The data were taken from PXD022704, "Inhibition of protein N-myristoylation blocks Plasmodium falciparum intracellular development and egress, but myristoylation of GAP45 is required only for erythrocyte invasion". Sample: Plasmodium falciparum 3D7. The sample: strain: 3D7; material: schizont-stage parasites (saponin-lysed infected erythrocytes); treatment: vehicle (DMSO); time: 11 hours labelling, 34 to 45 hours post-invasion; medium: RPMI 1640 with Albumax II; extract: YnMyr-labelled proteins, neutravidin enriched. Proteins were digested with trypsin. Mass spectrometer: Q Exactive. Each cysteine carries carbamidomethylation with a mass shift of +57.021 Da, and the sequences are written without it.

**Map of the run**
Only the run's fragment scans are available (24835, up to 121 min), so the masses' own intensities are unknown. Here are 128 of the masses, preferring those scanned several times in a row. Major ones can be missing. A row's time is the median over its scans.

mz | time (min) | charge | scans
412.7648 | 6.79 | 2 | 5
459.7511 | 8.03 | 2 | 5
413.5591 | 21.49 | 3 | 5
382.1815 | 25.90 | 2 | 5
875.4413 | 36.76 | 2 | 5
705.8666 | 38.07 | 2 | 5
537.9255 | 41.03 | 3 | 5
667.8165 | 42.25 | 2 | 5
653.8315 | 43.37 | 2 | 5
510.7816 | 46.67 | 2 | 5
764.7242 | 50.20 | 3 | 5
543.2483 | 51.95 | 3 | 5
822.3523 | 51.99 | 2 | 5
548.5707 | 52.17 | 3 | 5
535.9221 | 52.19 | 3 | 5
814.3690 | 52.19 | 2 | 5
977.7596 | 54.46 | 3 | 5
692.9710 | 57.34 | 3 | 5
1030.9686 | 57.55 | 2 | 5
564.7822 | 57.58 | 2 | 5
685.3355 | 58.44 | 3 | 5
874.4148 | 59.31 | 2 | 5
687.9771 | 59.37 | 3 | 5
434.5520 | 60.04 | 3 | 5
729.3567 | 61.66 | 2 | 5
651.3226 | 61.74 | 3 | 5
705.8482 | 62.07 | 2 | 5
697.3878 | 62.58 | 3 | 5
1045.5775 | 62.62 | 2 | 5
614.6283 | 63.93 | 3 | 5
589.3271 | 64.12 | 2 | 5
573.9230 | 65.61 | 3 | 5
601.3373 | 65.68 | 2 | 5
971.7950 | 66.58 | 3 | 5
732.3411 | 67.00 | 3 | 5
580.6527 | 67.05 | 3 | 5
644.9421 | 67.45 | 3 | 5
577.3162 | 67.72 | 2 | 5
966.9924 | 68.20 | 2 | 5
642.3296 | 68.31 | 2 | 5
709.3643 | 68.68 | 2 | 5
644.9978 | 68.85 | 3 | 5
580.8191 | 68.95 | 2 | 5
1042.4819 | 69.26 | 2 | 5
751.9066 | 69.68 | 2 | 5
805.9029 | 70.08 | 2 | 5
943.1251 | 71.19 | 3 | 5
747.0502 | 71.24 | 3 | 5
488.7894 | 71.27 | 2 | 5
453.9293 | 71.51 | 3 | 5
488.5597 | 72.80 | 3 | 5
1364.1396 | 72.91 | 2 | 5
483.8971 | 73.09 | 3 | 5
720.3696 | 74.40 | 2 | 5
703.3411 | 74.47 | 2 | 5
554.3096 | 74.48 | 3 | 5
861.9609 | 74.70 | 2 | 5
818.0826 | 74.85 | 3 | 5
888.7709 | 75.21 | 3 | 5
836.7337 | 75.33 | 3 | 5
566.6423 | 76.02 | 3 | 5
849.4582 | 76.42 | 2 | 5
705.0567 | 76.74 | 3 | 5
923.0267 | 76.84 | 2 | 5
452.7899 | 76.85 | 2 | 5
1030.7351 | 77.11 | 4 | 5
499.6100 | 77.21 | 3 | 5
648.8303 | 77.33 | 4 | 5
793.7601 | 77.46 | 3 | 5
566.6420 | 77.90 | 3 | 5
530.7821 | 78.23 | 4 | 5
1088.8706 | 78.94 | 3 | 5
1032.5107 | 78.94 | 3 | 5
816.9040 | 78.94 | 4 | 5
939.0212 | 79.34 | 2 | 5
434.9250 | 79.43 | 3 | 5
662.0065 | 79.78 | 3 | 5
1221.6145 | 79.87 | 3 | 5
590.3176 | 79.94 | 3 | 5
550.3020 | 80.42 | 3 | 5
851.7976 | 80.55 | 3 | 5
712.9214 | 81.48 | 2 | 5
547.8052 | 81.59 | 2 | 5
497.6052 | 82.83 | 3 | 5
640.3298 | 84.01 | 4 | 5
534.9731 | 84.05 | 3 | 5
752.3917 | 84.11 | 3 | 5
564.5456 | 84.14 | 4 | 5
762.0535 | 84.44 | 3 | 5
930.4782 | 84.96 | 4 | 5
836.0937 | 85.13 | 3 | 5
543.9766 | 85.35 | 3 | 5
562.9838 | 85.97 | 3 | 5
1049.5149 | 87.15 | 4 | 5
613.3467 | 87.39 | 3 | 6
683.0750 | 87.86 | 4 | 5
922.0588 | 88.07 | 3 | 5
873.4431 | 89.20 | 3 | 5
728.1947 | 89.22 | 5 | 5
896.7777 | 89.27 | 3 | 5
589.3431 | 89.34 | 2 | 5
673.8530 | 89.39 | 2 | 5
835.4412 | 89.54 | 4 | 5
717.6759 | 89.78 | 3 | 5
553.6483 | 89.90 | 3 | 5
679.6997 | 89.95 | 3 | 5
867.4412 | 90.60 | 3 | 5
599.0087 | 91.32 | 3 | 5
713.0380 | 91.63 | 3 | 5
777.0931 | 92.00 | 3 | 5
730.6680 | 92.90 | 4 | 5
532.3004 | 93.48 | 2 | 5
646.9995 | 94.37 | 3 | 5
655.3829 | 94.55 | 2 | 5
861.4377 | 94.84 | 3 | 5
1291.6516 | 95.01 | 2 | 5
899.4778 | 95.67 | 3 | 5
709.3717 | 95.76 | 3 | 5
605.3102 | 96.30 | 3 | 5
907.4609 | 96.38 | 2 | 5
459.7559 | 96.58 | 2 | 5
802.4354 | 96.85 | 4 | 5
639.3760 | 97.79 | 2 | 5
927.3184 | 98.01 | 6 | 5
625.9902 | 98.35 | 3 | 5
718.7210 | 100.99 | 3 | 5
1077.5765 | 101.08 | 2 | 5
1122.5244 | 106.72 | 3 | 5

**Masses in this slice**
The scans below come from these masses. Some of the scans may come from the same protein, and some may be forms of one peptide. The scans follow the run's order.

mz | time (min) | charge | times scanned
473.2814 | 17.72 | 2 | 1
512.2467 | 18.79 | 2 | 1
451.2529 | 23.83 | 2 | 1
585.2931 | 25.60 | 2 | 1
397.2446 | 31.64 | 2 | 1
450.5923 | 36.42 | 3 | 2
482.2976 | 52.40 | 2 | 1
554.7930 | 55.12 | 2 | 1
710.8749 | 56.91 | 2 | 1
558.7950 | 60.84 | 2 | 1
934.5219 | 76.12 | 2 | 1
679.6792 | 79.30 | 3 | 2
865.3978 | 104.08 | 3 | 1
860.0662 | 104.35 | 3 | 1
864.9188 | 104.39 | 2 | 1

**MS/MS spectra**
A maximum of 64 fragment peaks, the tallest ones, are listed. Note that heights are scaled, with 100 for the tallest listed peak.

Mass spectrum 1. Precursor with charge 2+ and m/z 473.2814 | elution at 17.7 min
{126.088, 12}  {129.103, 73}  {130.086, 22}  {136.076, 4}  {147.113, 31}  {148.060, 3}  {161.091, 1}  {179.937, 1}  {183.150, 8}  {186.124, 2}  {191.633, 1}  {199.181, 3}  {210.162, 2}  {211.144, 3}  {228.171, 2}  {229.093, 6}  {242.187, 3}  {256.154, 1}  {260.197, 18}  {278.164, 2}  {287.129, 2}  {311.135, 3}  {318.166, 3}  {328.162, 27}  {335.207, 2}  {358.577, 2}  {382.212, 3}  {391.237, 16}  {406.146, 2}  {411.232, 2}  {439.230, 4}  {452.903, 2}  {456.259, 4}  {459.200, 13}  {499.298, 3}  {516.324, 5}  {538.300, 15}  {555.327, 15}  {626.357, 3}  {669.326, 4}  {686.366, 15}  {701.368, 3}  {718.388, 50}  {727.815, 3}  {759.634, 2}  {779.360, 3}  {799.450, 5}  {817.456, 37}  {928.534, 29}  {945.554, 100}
Interpreted peaks: 129.103 is y1-H2O, 130.086 is y1-NH3, 147.113 is y1, 210.162 is b2-H2O, 211.144 is b2-NH3, 228.171 is b2, 229.093 is NN internal, 242.187 is y2-H2O, 260.197 is y2, 278.164 is b5²⁺, 328.162 is VNN internal, 391.237 is y3, 439.230 is b4-NH3, 456.259 is b4, 459.200 is NNVM internal, 538.300 is b5-NH3, 555.327 is b5, 686.366 is b6, 701.368 is y6-NH3, 718.388 is y6, 799.450 is b7, 817.456 is y7, 945.554 is prec
Candidate peptides:
- KVNNVMLK	high
Source protein: Protein kinase, putative (PF3D7_0321400, C0H482)

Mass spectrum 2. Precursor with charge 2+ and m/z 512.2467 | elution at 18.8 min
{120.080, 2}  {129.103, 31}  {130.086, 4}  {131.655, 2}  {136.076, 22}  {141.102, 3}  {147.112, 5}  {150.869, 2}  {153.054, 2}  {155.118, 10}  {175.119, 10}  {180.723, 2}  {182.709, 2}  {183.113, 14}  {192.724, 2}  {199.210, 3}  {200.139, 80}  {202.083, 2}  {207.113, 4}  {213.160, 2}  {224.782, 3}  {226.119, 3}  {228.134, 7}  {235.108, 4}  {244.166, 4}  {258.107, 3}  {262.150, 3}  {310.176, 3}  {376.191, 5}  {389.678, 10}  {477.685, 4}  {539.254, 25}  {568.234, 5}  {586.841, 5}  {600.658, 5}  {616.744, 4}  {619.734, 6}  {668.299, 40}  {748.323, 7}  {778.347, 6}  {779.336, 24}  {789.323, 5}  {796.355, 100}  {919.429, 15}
Interpreted peaks: 136.076 is Imm-Y, 175.119 is y1, 200.139 is a2, 202.083 is NS internal, 228.134 is b2, 258.107 is QE internal, 262.150 is y2, 376.191 is y3, 389.678 is y6-H2O²⁺, 539.254 is y4, 668.299 is y5, 778.347 is y6-H2O, 779.336 is y6-NH3, 796.355 is y6
Candidate peptides:
- NIQEYNSR	high
Source protein: Erythrocyte binding antigen-140 (PF3D7_1301600, Q76NM5)

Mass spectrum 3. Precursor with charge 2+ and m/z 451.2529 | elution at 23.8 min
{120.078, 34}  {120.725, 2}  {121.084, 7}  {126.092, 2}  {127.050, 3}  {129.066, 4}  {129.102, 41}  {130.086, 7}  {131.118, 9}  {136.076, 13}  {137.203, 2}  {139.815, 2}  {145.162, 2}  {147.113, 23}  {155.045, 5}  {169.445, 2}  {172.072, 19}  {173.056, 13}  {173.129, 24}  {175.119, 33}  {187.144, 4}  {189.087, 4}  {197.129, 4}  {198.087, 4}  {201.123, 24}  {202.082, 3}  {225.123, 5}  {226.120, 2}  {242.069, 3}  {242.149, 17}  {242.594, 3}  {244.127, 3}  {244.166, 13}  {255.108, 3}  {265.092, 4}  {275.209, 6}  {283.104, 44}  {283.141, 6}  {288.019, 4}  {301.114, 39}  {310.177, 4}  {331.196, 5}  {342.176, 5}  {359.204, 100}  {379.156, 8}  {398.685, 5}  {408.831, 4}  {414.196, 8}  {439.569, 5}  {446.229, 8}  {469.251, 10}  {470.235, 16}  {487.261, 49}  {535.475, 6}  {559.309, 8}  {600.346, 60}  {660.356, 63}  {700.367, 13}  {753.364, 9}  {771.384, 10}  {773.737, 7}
Interpreted peaks: 129.102 is y1-H2O, 130.086 is y1-NH3, 147.113 is y1, 225.123 is b2-NH3, 242.149 is b2, 244.166 is y2, 331.196 is y3, 446.229 is y4, 559.309 is y5, 660.356 is y6, 771.384 is y7-NH3
Candidate peptides:
- LQTIDSPK	fairly high
Source protein: Transcription elongation factor SPT5, putative (PF3D7_0610900, C6KSV4)

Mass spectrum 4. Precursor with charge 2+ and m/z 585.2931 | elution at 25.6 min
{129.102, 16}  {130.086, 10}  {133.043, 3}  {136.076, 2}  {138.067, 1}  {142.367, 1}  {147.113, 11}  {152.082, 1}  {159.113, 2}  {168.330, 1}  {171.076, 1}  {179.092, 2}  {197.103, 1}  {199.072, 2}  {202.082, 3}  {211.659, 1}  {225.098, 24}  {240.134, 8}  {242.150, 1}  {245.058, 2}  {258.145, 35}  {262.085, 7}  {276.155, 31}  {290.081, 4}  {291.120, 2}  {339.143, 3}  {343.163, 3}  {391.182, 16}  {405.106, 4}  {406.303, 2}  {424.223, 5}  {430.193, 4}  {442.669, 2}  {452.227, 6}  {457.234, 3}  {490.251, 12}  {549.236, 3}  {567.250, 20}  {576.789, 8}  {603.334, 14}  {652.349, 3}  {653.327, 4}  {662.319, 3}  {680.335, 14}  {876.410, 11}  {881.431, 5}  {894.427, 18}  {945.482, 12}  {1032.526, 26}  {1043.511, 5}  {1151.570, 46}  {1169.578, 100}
Interpreted peaks: 129.102 is y1-H2O, 130.086 is y1-NH3, 147.113 is y1, 197.103 is a2, 202.082 is SN internal, 225.098 is b2, 258.145 is y2-H2O, 276.155 is y2, 339.143 is b3, 343.163 is NID internal, 391.182 is y3, 430.193 is SNID internal, 452.227 is b4, 490.251 is y4, 549.236 is b5-H2O, 567.250 is b5, 603.334 is y5, 662.319 is b6-H2O, 680.335 is b6, 876.410 is b8-H2O, 894.427 is b8, 945.482 is y8, 1032.526 is y9, 1169.578 is prec
Candidate peptides:
- HSNIDIVDEK	high
Source protein: Protein kinase, putative (PF3D7_0321400, C0H482)

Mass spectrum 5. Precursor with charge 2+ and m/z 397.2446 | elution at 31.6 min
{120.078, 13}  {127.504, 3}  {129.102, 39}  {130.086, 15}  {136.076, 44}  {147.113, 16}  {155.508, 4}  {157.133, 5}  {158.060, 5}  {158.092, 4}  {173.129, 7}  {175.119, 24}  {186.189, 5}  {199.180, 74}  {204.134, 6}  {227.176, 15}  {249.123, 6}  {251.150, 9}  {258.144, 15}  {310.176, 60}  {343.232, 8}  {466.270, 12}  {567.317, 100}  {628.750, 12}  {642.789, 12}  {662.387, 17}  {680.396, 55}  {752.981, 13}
Interpreted peaks: 129.102 is y1-H2O, 130.086 is y1-NH3, 136.076 is Imm-Y, 147.113 is y1, 199.180 is a2, 227.176 is b2, 258.144 is TGV internal, 310.176 is y2, 466.270 is y4, 567.317 is y5, 662.387 is y6-H2O, 680.396 is y6
Candidate peptides:
- ILTGVYK	fairly high
Source protein: Transcription elongation factor SPT5, putative (PF3D7_0610900, C6KSV4)

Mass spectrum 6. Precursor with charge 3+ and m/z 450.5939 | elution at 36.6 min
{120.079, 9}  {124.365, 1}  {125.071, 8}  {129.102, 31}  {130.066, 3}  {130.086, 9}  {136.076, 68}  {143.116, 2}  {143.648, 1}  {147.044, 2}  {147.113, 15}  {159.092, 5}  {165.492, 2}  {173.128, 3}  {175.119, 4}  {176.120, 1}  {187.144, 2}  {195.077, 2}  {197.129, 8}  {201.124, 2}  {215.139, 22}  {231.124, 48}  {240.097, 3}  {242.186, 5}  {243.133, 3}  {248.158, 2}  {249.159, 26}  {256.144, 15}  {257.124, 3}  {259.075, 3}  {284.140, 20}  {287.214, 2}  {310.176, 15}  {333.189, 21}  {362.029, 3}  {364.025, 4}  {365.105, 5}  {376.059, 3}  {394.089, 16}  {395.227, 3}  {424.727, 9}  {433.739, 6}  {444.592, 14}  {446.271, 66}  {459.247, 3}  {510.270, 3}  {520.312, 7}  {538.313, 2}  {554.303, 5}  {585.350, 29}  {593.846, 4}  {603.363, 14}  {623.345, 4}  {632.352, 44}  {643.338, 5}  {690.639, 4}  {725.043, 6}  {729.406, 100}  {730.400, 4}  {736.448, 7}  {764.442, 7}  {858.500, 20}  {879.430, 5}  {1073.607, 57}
Interpreted peaks: 159.092 is Imm-W, 175.119 is y1, 215.139 is a2, 243.133 is b2, 333.189 is y3, 424.727 is y7-H2O²⁺, 433.739 is y7²⁺, 444.592 is prec-H2O³⁺, 446.271 is y4, 603.363 is b5-H2O, 632.352 is y5, 729.406 is y6
Candidate peptides:
- ELLKHPWITGR	fairly high
Source protein: Protein kinase, putative (PF3D7_0321400, C0H482)

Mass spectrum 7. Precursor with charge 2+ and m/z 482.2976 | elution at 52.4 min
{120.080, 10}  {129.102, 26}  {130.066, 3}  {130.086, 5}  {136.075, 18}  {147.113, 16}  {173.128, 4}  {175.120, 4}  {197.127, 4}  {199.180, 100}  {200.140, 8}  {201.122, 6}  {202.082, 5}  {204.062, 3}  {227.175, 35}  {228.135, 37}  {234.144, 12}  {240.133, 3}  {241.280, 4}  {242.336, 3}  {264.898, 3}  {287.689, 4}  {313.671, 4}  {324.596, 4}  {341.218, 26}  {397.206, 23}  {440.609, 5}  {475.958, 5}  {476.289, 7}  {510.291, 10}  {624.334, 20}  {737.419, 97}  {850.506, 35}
Interpreted peaks: 129.102 is y1-H2O, 130.086 is y1-NH3, 136.075 is Imm-Y, 147.113 is y1, 199.180 is a2, 200.140 is LN-CO internal, 227.175 is b2, 228.135 is LN internal, 234.144 is y2, 341.218 is LLN internal, 397.206 is y3, 510.291 is y4, 624.334 is y5, 737.419 is y6, 850.506 is y7
Candidate peptides:
- ILLNIYSK	fairly high
Source protein: Adenylyl cyclase beta (PF3D7_0802600, C0H4R1)

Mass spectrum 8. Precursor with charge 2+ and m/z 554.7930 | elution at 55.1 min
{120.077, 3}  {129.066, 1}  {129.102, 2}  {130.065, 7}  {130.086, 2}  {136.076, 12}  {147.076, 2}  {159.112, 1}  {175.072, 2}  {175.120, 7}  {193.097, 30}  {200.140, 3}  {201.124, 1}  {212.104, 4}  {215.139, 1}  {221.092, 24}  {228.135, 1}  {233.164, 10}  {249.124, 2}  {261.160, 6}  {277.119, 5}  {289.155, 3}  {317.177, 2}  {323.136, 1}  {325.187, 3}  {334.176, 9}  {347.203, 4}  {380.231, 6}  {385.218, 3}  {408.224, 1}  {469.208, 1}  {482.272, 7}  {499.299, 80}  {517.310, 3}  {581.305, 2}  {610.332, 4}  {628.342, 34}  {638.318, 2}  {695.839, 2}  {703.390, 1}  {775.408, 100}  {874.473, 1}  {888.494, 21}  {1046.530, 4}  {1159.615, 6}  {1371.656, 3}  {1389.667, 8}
Interpreted peaks: 136.076 is Imm-Y, 175.120 is y1, 193.097 is a2, 200.140 is NI-CO internal, 212.104 is PN internal, 221.092 is b2, 228.135 is NI internal, 233.164 is IF-CO internal, 249.124 is FE-CO internal, 261.160 is IF internal, 277.119 is FE internal, 325.187 is PNI internal, 334.176 is b3, 385.218 is y3-NH3, 482.272 is y4-NH3, 499.299 is y4, 610.332 is y5-H2O, 628.342 is y5, 775.408 is y6, 888.494 is y7
Candidate peptides:
- GYIFEPNIR	high
Source protein: Protein kinase, putative (PF3D7_0321400, C0H482)

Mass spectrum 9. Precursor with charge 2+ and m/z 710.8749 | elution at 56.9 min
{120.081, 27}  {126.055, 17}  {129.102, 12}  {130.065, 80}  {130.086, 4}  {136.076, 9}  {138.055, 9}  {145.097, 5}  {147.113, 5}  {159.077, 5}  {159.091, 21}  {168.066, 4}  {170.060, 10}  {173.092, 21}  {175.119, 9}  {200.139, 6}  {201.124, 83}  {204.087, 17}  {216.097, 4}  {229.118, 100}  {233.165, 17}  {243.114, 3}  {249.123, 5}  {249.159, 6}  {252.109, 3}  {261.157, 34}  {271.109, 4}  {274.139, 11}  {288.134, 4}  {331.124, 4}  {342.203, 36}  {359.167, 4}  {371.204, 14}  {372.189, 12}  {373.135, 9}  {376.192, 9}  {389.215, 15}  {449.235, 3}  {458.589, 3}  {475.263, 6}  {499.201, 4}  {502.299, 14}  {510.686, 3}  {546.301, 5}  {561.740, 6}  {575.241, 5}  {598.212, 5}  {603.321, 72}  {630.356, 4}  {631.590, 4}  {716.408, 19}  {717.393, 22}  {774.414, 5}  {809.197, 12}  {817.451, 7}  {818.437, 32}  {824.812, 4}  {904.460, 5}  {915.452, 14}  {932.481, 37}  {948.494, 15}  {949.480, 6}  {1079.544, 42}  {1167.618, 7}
Interpreted peaks: 120.081 is Imm-F, 129.102 is y1-H2O, 130.086 is y1-NH3, 147.113 is y1, 201.124 is a2, 216.097 is NT internal, 229.118 is b2, 261.157 is y2, 342.203 is b3, 371.204 is y3-H2O, 372.189 is y3-NH3, 389.215 is y3, 502.299 is y4, 603.321 is b5, 630.356 is y5, 717.393 is y6, 818.437 is y7, 915.452 is y8-NH3, 932.481 is y8, 1079.544 is y9
Candidate peptides:
- DILFNTSQIQNK	high
Source protein: Protein kinase, putative (PF3D7_0321400, C0H482)

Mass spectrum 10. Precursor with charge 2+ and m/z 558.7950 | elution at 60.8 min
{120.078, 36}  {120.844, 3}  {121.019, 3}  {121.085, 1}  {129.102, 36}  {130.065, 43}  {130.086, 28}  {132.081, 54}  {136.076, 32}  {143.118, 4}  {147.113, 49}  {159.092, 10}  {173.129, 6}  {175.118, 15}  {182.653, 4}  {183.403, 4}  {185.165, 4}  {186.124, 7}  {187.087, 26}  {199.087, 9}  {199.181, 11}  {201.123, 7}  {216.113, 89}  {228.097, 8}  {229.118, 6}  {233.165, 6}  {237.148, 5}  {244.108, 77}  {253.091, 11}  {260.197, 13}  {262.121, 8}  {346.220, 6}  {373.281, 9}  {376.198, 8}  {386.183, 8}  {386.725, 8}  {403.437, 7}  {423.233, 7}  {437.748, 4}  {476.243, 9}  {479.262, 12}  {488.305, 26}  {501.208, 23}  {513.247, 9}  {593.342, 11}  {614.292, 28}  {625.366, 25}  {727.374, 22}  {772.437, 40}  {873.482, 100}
Interpreted peaks: 129.102 is y1-H2O, 130.086 is y1-NH3, 147.113 is y1, 159.092 is Imm-W, 201.123 is DL-CO internal, 216.113 is a2, 229.118 is DL internal, 244.108 is b2, 253.091 is HD internal, 260.197 is y2, 373.281 is y3, 386.183 is TFH internal, 386.725 is y6²⁺, 479.262 is HDLL internal, 488.305 is y4, 501.208 is TFHD internal, 513.247 is FHDL internal, 625.366 is y5, 772.437 is y6, 873.482 is y7
Candidate peptides:
- GWTFHDLLK	high
Source protein: Protein kinase, putative (PF3D7_0321400, C0H482)

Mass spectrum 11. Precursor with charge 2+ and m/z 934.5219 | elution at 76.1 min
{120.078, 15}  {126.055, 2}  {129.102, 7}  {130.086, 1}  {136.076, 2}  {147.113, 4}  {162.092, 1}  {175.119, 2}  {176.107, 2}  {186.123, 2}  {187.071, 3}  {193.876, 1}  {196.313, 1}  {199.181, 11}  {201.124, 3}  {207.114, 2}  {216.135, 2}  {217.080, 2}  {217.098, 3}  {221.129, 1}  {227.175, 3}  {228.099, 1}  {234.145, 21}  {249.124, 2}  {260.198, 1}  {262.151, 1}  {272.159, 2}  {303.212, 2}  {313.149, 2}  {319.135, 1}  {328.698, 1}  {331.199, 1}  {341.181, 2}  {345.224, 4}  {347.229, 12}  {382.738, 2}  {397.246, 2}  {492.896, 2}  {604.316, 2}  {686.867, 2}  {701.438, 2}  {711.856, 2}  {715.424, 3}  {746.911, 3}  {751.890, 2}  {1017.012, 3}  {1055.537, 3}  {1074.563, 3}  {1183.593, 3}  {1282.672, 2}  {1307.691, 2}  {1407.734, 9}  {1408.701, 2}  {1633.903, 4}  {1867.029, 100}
Interpreted peaks: none made
Candidate peptides: no confident match

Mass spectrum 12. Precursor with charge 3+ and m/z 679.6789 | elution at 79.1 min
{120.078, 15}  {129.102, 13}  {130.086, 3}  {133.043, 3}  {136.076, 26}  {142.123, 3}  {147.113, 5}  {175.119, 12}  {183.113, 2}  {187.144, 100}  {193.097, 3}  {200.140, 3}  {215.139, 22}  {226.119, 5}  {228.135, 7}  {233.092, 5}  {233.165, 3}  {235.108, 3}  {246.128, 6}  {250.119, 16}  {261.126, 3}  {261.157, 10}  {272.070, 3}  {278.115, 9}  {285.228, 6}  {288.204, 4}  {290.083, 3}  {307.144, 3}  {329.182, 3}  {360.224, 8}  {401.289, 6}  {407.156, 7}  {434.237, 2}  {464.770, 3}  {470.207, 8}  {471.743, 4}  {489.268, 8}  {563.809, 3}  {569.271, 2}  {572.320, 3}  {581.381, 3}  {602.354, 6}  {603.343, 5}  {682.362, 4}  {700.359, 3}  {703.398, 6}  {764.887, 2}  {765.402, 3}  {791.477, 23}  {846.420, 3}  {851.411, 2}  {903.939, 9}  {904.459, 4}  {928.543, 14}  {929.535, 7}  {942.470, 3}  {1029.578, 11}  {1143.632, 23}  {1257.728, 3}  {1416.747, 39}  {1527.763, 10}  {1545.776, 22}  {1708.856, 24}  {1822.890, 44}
Interpreted peaks: 133.043 is Imm-C(cam), 136.076 is Imm-Y, 175.119 is y1, 187.144 is a2, 215.139 is b2, 250.119 is NY-CO internal, 272.070 is EC-H2O internal, 278.115 is NY internal, 288.204 is y2, 290.083 is EC internal, 329.182 is b3, 401.289 is y3, 407.156 is NYE internal, 464.770 is y7²⁺, 563.809 is y9-NH3²⁺, 572.320 is y9²⁺, 700.359 is y11-NH3²⁺, 764.887 is y12-NH3²⁺, 791.477 is y6, 846.420 is y13-NH3²⁺, 928.543 is y7, 1029.578 is y8, 1143.632 is y9, 1416.747 is y11, 1527.763 is y12-H2O, 1545.776 is y12, 1708.856 is y13, 1822.890 is y14
Candidate peptides:
- TLNYECINTHLNYLLR	high
Source protein: Protein kinase, putative (PF3D7_0321400, C0H482)
Looks chimeric with: GGIYAFLGYDNCTIEVNK (3+, m/z 678.66): 147.113 is y1, 228.135 is b3, 261.157 is y2, 360.224 is y3, 489.268 is y4, 602.354 is y5, 703.398 is y6, 942.470 is b9

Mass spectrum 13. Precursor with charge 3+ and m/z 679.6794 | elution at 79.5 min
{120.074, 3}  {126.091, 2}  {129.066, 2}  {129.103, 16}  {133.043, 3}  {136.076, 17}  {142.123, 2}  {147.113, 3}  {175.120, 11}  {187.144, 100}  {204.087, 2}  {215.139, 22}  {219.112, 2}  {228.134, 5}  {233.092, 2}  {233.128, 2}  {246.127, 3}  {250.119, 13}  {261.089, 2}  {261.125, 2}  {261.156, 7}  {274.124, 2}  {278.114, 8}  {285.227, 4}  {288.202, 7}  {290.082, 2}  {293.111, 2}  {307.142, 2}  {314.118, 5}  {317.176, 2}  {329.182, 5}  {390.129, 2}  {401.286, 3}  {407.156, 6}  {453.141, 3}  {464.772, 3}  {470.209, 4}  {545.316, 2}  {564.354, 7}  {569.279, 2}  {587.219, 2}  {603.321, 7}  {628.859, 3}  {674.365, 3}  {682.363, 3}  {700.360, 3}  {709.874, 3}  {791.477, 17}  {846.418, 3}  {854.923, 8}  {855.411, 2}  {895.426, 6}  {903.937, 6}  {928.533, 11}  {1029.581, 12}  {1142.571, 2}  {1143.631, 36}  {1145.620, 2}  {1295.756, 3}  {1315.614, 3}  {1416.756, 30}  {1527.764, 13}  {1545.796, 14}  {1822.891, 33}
Same precursor as scan 12 and at about the same time. Shared peaks include scan 12's y6, y7, y7²⁺, y8, y9, y11, y12 and y14.
Interpreted peaks: 133.043 is Imm-C(cam), 136.076 is Imm-Y, 175.120 is y1, 187.144 is a2, 215.139 is b2, 228.134 is LN internal, 246.127 is CI-CO internal, 250.119 is NY-CO internal, 274.124 is CI internal, 278.114 is NY internal, 288.202 is y2, 290.082 is EC internal, 293.111 is YE internal, 329.182 is b3, 401.286 is y3, 407.156 is NYE internal, 453.141 is YEC internal, 464.772 is y7²⁺, 564.354 is y4, 628.859 is y10²⁺, 700.360 is y11-NH3²⁺, 791.477 is y6, 846.418 is y13-NH3²⁺, 854.923 is y13²⁺, 928.533 is y7, 1029.581 is y8, 1143.631 is y9, 1416.756 is y11, 1527.764 is y12-H2O, 1545.796 is y12, 1822.891 is y14
Candidate peptides:
- TLNYECINTHLNYLLR	high
Source protein: Protein kinase, putative (PF3D7_0321400, C0H482)

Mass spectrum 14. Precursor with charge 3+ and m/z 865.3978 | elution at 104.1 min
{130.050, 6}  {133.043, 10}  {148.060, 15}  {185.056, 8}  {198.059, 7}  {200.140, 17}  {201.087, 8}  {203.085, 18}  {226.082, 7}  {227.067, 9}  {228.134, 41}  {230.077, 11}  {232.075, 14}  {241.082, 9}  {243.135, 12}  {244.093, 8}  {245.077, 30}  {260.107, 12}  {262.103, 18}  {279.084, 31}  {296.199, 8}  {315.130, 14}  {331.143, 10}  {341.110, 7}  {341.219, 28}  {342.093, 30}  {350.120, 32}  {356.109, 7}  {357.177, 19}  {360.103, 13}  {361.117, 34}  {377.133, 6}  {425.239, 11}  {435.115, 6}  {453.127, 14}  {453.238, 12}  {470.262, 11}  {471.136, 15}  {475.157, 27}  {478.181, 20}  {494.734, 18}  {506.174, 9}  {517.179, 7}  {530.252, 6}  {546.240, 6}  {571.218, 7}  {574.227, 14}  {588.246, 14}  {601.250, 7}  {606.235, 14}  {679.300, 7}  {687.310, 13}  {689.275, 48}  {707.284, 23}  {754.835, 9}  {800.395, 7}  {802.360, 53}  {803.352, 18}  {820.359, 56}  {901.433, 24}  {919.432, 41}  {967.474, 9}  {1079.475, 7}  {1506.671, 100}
Interpreted peaks: 130.050 is y1-H2O, 133.043 is Imm-C(cam), 148.060 is y1, 200.140 is NI-CO internal, 201.087 is AE internal, 203.085 is MA internal, 228.134 is NI internal, 230.077 is DN internal, 232.075 is CA internal, 243.135 is LE internal, 244.093 is y2-H2O, 245.077 is y2-NH3, 260.107 is VC internal, 262.103 is y2, 279.084 is b2, 315.130 is AEN internal, 331.143 is MAQ internal, 341.219 is NII internal, 350.120 is b3, 357.177 is ENI internal, 360.103 is y3-NH3, 361.117 is CAE internal, 377.133 is y3, 470.262 is ENII internal, 475.157 is CAEN internal, 478.181 is b4, 506.174 is y4, 606.235 is b5, 689.275 is b6-H2O, 707.284 is b6, 802.360 is b7-H2O, 803.352 is b7-NH3, 820.359 is b7, 901.433 is b8-H2O, 919.432 is b8, 1079.475 is b9, 1506.671 is b13
Candidate peptides:
- M[+15.9949]MAQQTIVCAENIILNLEEDNE	medium
- MM[+15.9949]AQQTIVCAENIILNLEEDNE	very low
Source protein: Protein kinase, putative (PF3D7_0321400, C0H482)

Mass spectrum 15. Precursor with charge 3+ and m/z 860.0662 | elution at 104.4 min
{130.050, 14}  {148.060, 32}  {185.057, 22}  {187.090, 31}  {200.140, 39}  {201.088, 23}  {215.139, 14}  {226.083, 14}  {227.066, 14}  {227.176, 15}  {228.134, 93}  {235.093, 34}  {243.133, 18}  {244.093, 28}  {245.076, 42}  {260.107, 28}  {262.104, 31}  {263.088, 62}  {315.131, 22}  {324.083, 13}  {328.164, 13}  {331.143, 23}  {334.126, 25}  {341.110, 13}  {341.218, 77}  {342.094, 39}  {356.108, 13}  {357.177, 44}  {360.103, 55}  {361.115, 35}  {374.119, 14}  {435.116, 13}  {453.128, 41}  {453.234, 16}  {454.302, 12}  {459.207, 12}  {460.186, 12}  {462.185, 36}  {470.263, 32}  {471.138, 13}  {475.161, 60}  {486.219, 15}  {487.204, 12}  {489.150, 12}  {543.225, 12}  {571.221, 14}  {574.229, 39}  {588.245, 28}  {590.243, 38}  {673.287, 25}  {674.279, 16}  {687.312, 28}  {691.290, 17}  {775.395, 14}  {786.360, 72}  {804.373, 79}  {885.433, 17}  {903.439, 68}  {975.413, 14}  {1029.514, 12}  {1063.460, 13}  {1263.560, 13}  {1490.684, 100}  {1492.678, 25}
Interpreted peaks: 130.050 is y1-H2O, 148.060 is y1, 200.140 is NI-CO internal, 201.088 is AE internal, 215.139 is TI internal, 227.176 is II internal, 228.134 is NI internal, 235.093 is a2, 243.133 is LE internal, 244.093 is y2-H2O, 245.076 is b2-H2O, 260.107 is VC internal, 262.104 is y2, 263.088 is b2, 315.131 is AEN internal, 328.164 is AQQ internal, 331.143 is MAQ internal, 334.126 is b3, 341.218 is NII internal, 356.108 is EED-H2O internal, 357.177 is ENI internal, 360.103 is y3-NH3, 361.115 is CAE internal, 374.119 is EED internal, 454.302 is NIIL internal, 460.186 is VCAE internal, 462.185 is b4, 470.263 is ENII internal, 475.161 is CAEN internal, 486.219 is NLEE internal, 487.204 is LEED internal, 489.150 is y4-NH3, 590.243 is b5, 673.287 is b6-H2O, 691.290 is b6, 786.360 is b7-H2O, 804.373 is b7, 885.433 is b8-H2O, 903.439 is b8, 975.413 is y8, 1063.460 is b9, 1263.560 is b11, 1490.684 is b13
Candidate peptides:
- MMAQQTIVCAENIILNLEEDNE	high
Source protein: Protein kinase, putative (PF3D7_0321400, C0H482)

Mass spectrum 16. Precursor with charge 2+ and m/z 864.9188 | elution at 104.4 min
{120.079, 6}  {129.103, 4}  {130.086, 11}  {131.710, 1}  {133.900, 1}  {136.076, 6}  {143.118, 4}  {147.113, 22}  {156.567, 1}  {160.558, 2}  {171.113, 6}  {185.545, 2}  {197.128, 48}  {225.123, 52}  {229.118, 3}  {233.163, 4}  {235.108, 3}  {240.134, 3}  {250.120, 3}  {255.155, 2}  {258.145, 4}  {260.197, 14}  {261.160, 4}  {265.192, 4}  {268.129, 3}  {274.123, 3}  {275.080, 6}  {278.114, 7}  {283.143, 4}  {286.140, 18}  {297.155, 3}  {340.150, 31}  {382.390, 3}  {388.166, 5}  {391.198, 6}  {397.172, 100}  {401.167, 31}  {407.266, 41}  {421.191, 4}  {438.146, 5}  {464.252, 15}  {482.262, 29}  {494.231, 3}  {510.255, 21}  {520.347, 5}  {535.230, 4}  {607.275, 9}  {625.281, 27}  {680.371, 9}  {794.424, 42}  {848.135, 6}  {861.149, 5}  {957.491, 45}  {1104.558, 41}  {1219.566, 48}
Interpreted peaks: 120.079 is Imm-F, 129.103 is y1-H2O, 130.086 is y1-NH3, 136.076 is Imm-Y, 143.118 is GL-CO internal, 147.113 is y1, 171.113 is GL internal, 197.128 is a2, 225.123 is b2, 229.118 is ID internal, 233.163 is IF-CO internal, 250.120 is YN-CO internal, 260.197 is y2, 261.160 is IF internal, 274.123 is CI internal, 275.080 is NC internal, 278.114 is YN internal, 286.140 is IDG internal, 340.150 is b3, 388.166 is NCI internal, 397.172 is b4, 401.167 is DGLD internal, 407.266 is y3, 421.191 is CIF internal, 438.146 is YNC internal, 482.262 is a5, 510.255 is b5, 520.347 is y4, 535.230 is NCIF internal, 607.275 is b6-H2O, 625.281 is b6, 794.424 is y6, 957.491 is y7, 1104.558 is y8
Candidate peptides:
- [-17.0265]-QIDGLDFYNCIFLK	high
Source protein: Protein kinase, putative (PF3D7_0321400, C0H482)

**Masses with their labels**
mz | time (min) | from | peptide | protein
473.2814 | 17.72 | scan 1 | KVNNVMLK | Protein kinase, putative (C0H482)
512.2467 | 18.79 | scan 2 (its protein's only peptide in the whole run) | NIQEYNSR | Erythrocyte binding antigen-140 (Q76NM5) (rests on one peptide)
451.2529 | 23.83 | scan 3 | LQTIDSPK | Transcription elongation factor SPT5, putative (C6KSV4)
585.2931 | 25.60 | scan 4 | HSNIDIVDEK | Protein kinase, putative (C0H482)
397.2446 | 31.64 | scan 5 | ILTGVYK | Transcription elongation factor SPT5, putative (C6KSV4)
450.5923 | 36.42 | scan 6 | ELLKHPWITGR | Protein kinase, putative (C0H482)
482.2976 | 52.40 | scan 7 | ILLNIYSK | Adenylyl cyclase beta (C0H4R1)
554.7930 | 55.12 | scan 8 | GYIFEPNIR | Protein kinase, putative (C0H482)
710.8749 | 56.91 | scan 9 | DILFNTSQIQNK | Protein kinase, putative (C0H482)
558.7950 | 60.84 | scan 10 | GWTFHDLLK | Protein kinase, putative (C0H482)
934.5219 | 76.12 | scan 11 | unlabelled | -
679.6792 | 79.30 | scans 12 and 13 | TLNYECINTHLNYLLR | Protein kinase, putative (C0H482)
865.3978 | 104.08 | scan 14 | M[+15.9949]MAQQTIVCAENIILNLEEDNE (site uncertain) | Protein kinase, putative (C0H482)
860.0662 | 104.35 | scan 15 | MMAQQTIVCAENIILNLEEDNE | Protein kinase, putative (C0H482)
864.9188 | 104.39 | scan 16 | [-17.0265]-QIDGLDFYNCIFLK | Protein kinase, putative (C0H482)

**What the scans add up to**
- Scans 1, 4, 6, 8, 9, 10, 12, 13, 14, 15 and 16: 9 peptides of Protein kinase, putative (PF3D7_0321400, C0H482). These scans cover residues 18-40, 49-65, 68-83, 236-247, 273-283, 286-295 and 298-319 of its 319 residues.
- Scans 3 and 5: 2 peptides of Transcription elongation factor SPT5, putative (PF3D7_0610900, C6KSV4). These scans cover residues 250-257 and 887-893 of its 1280 residues.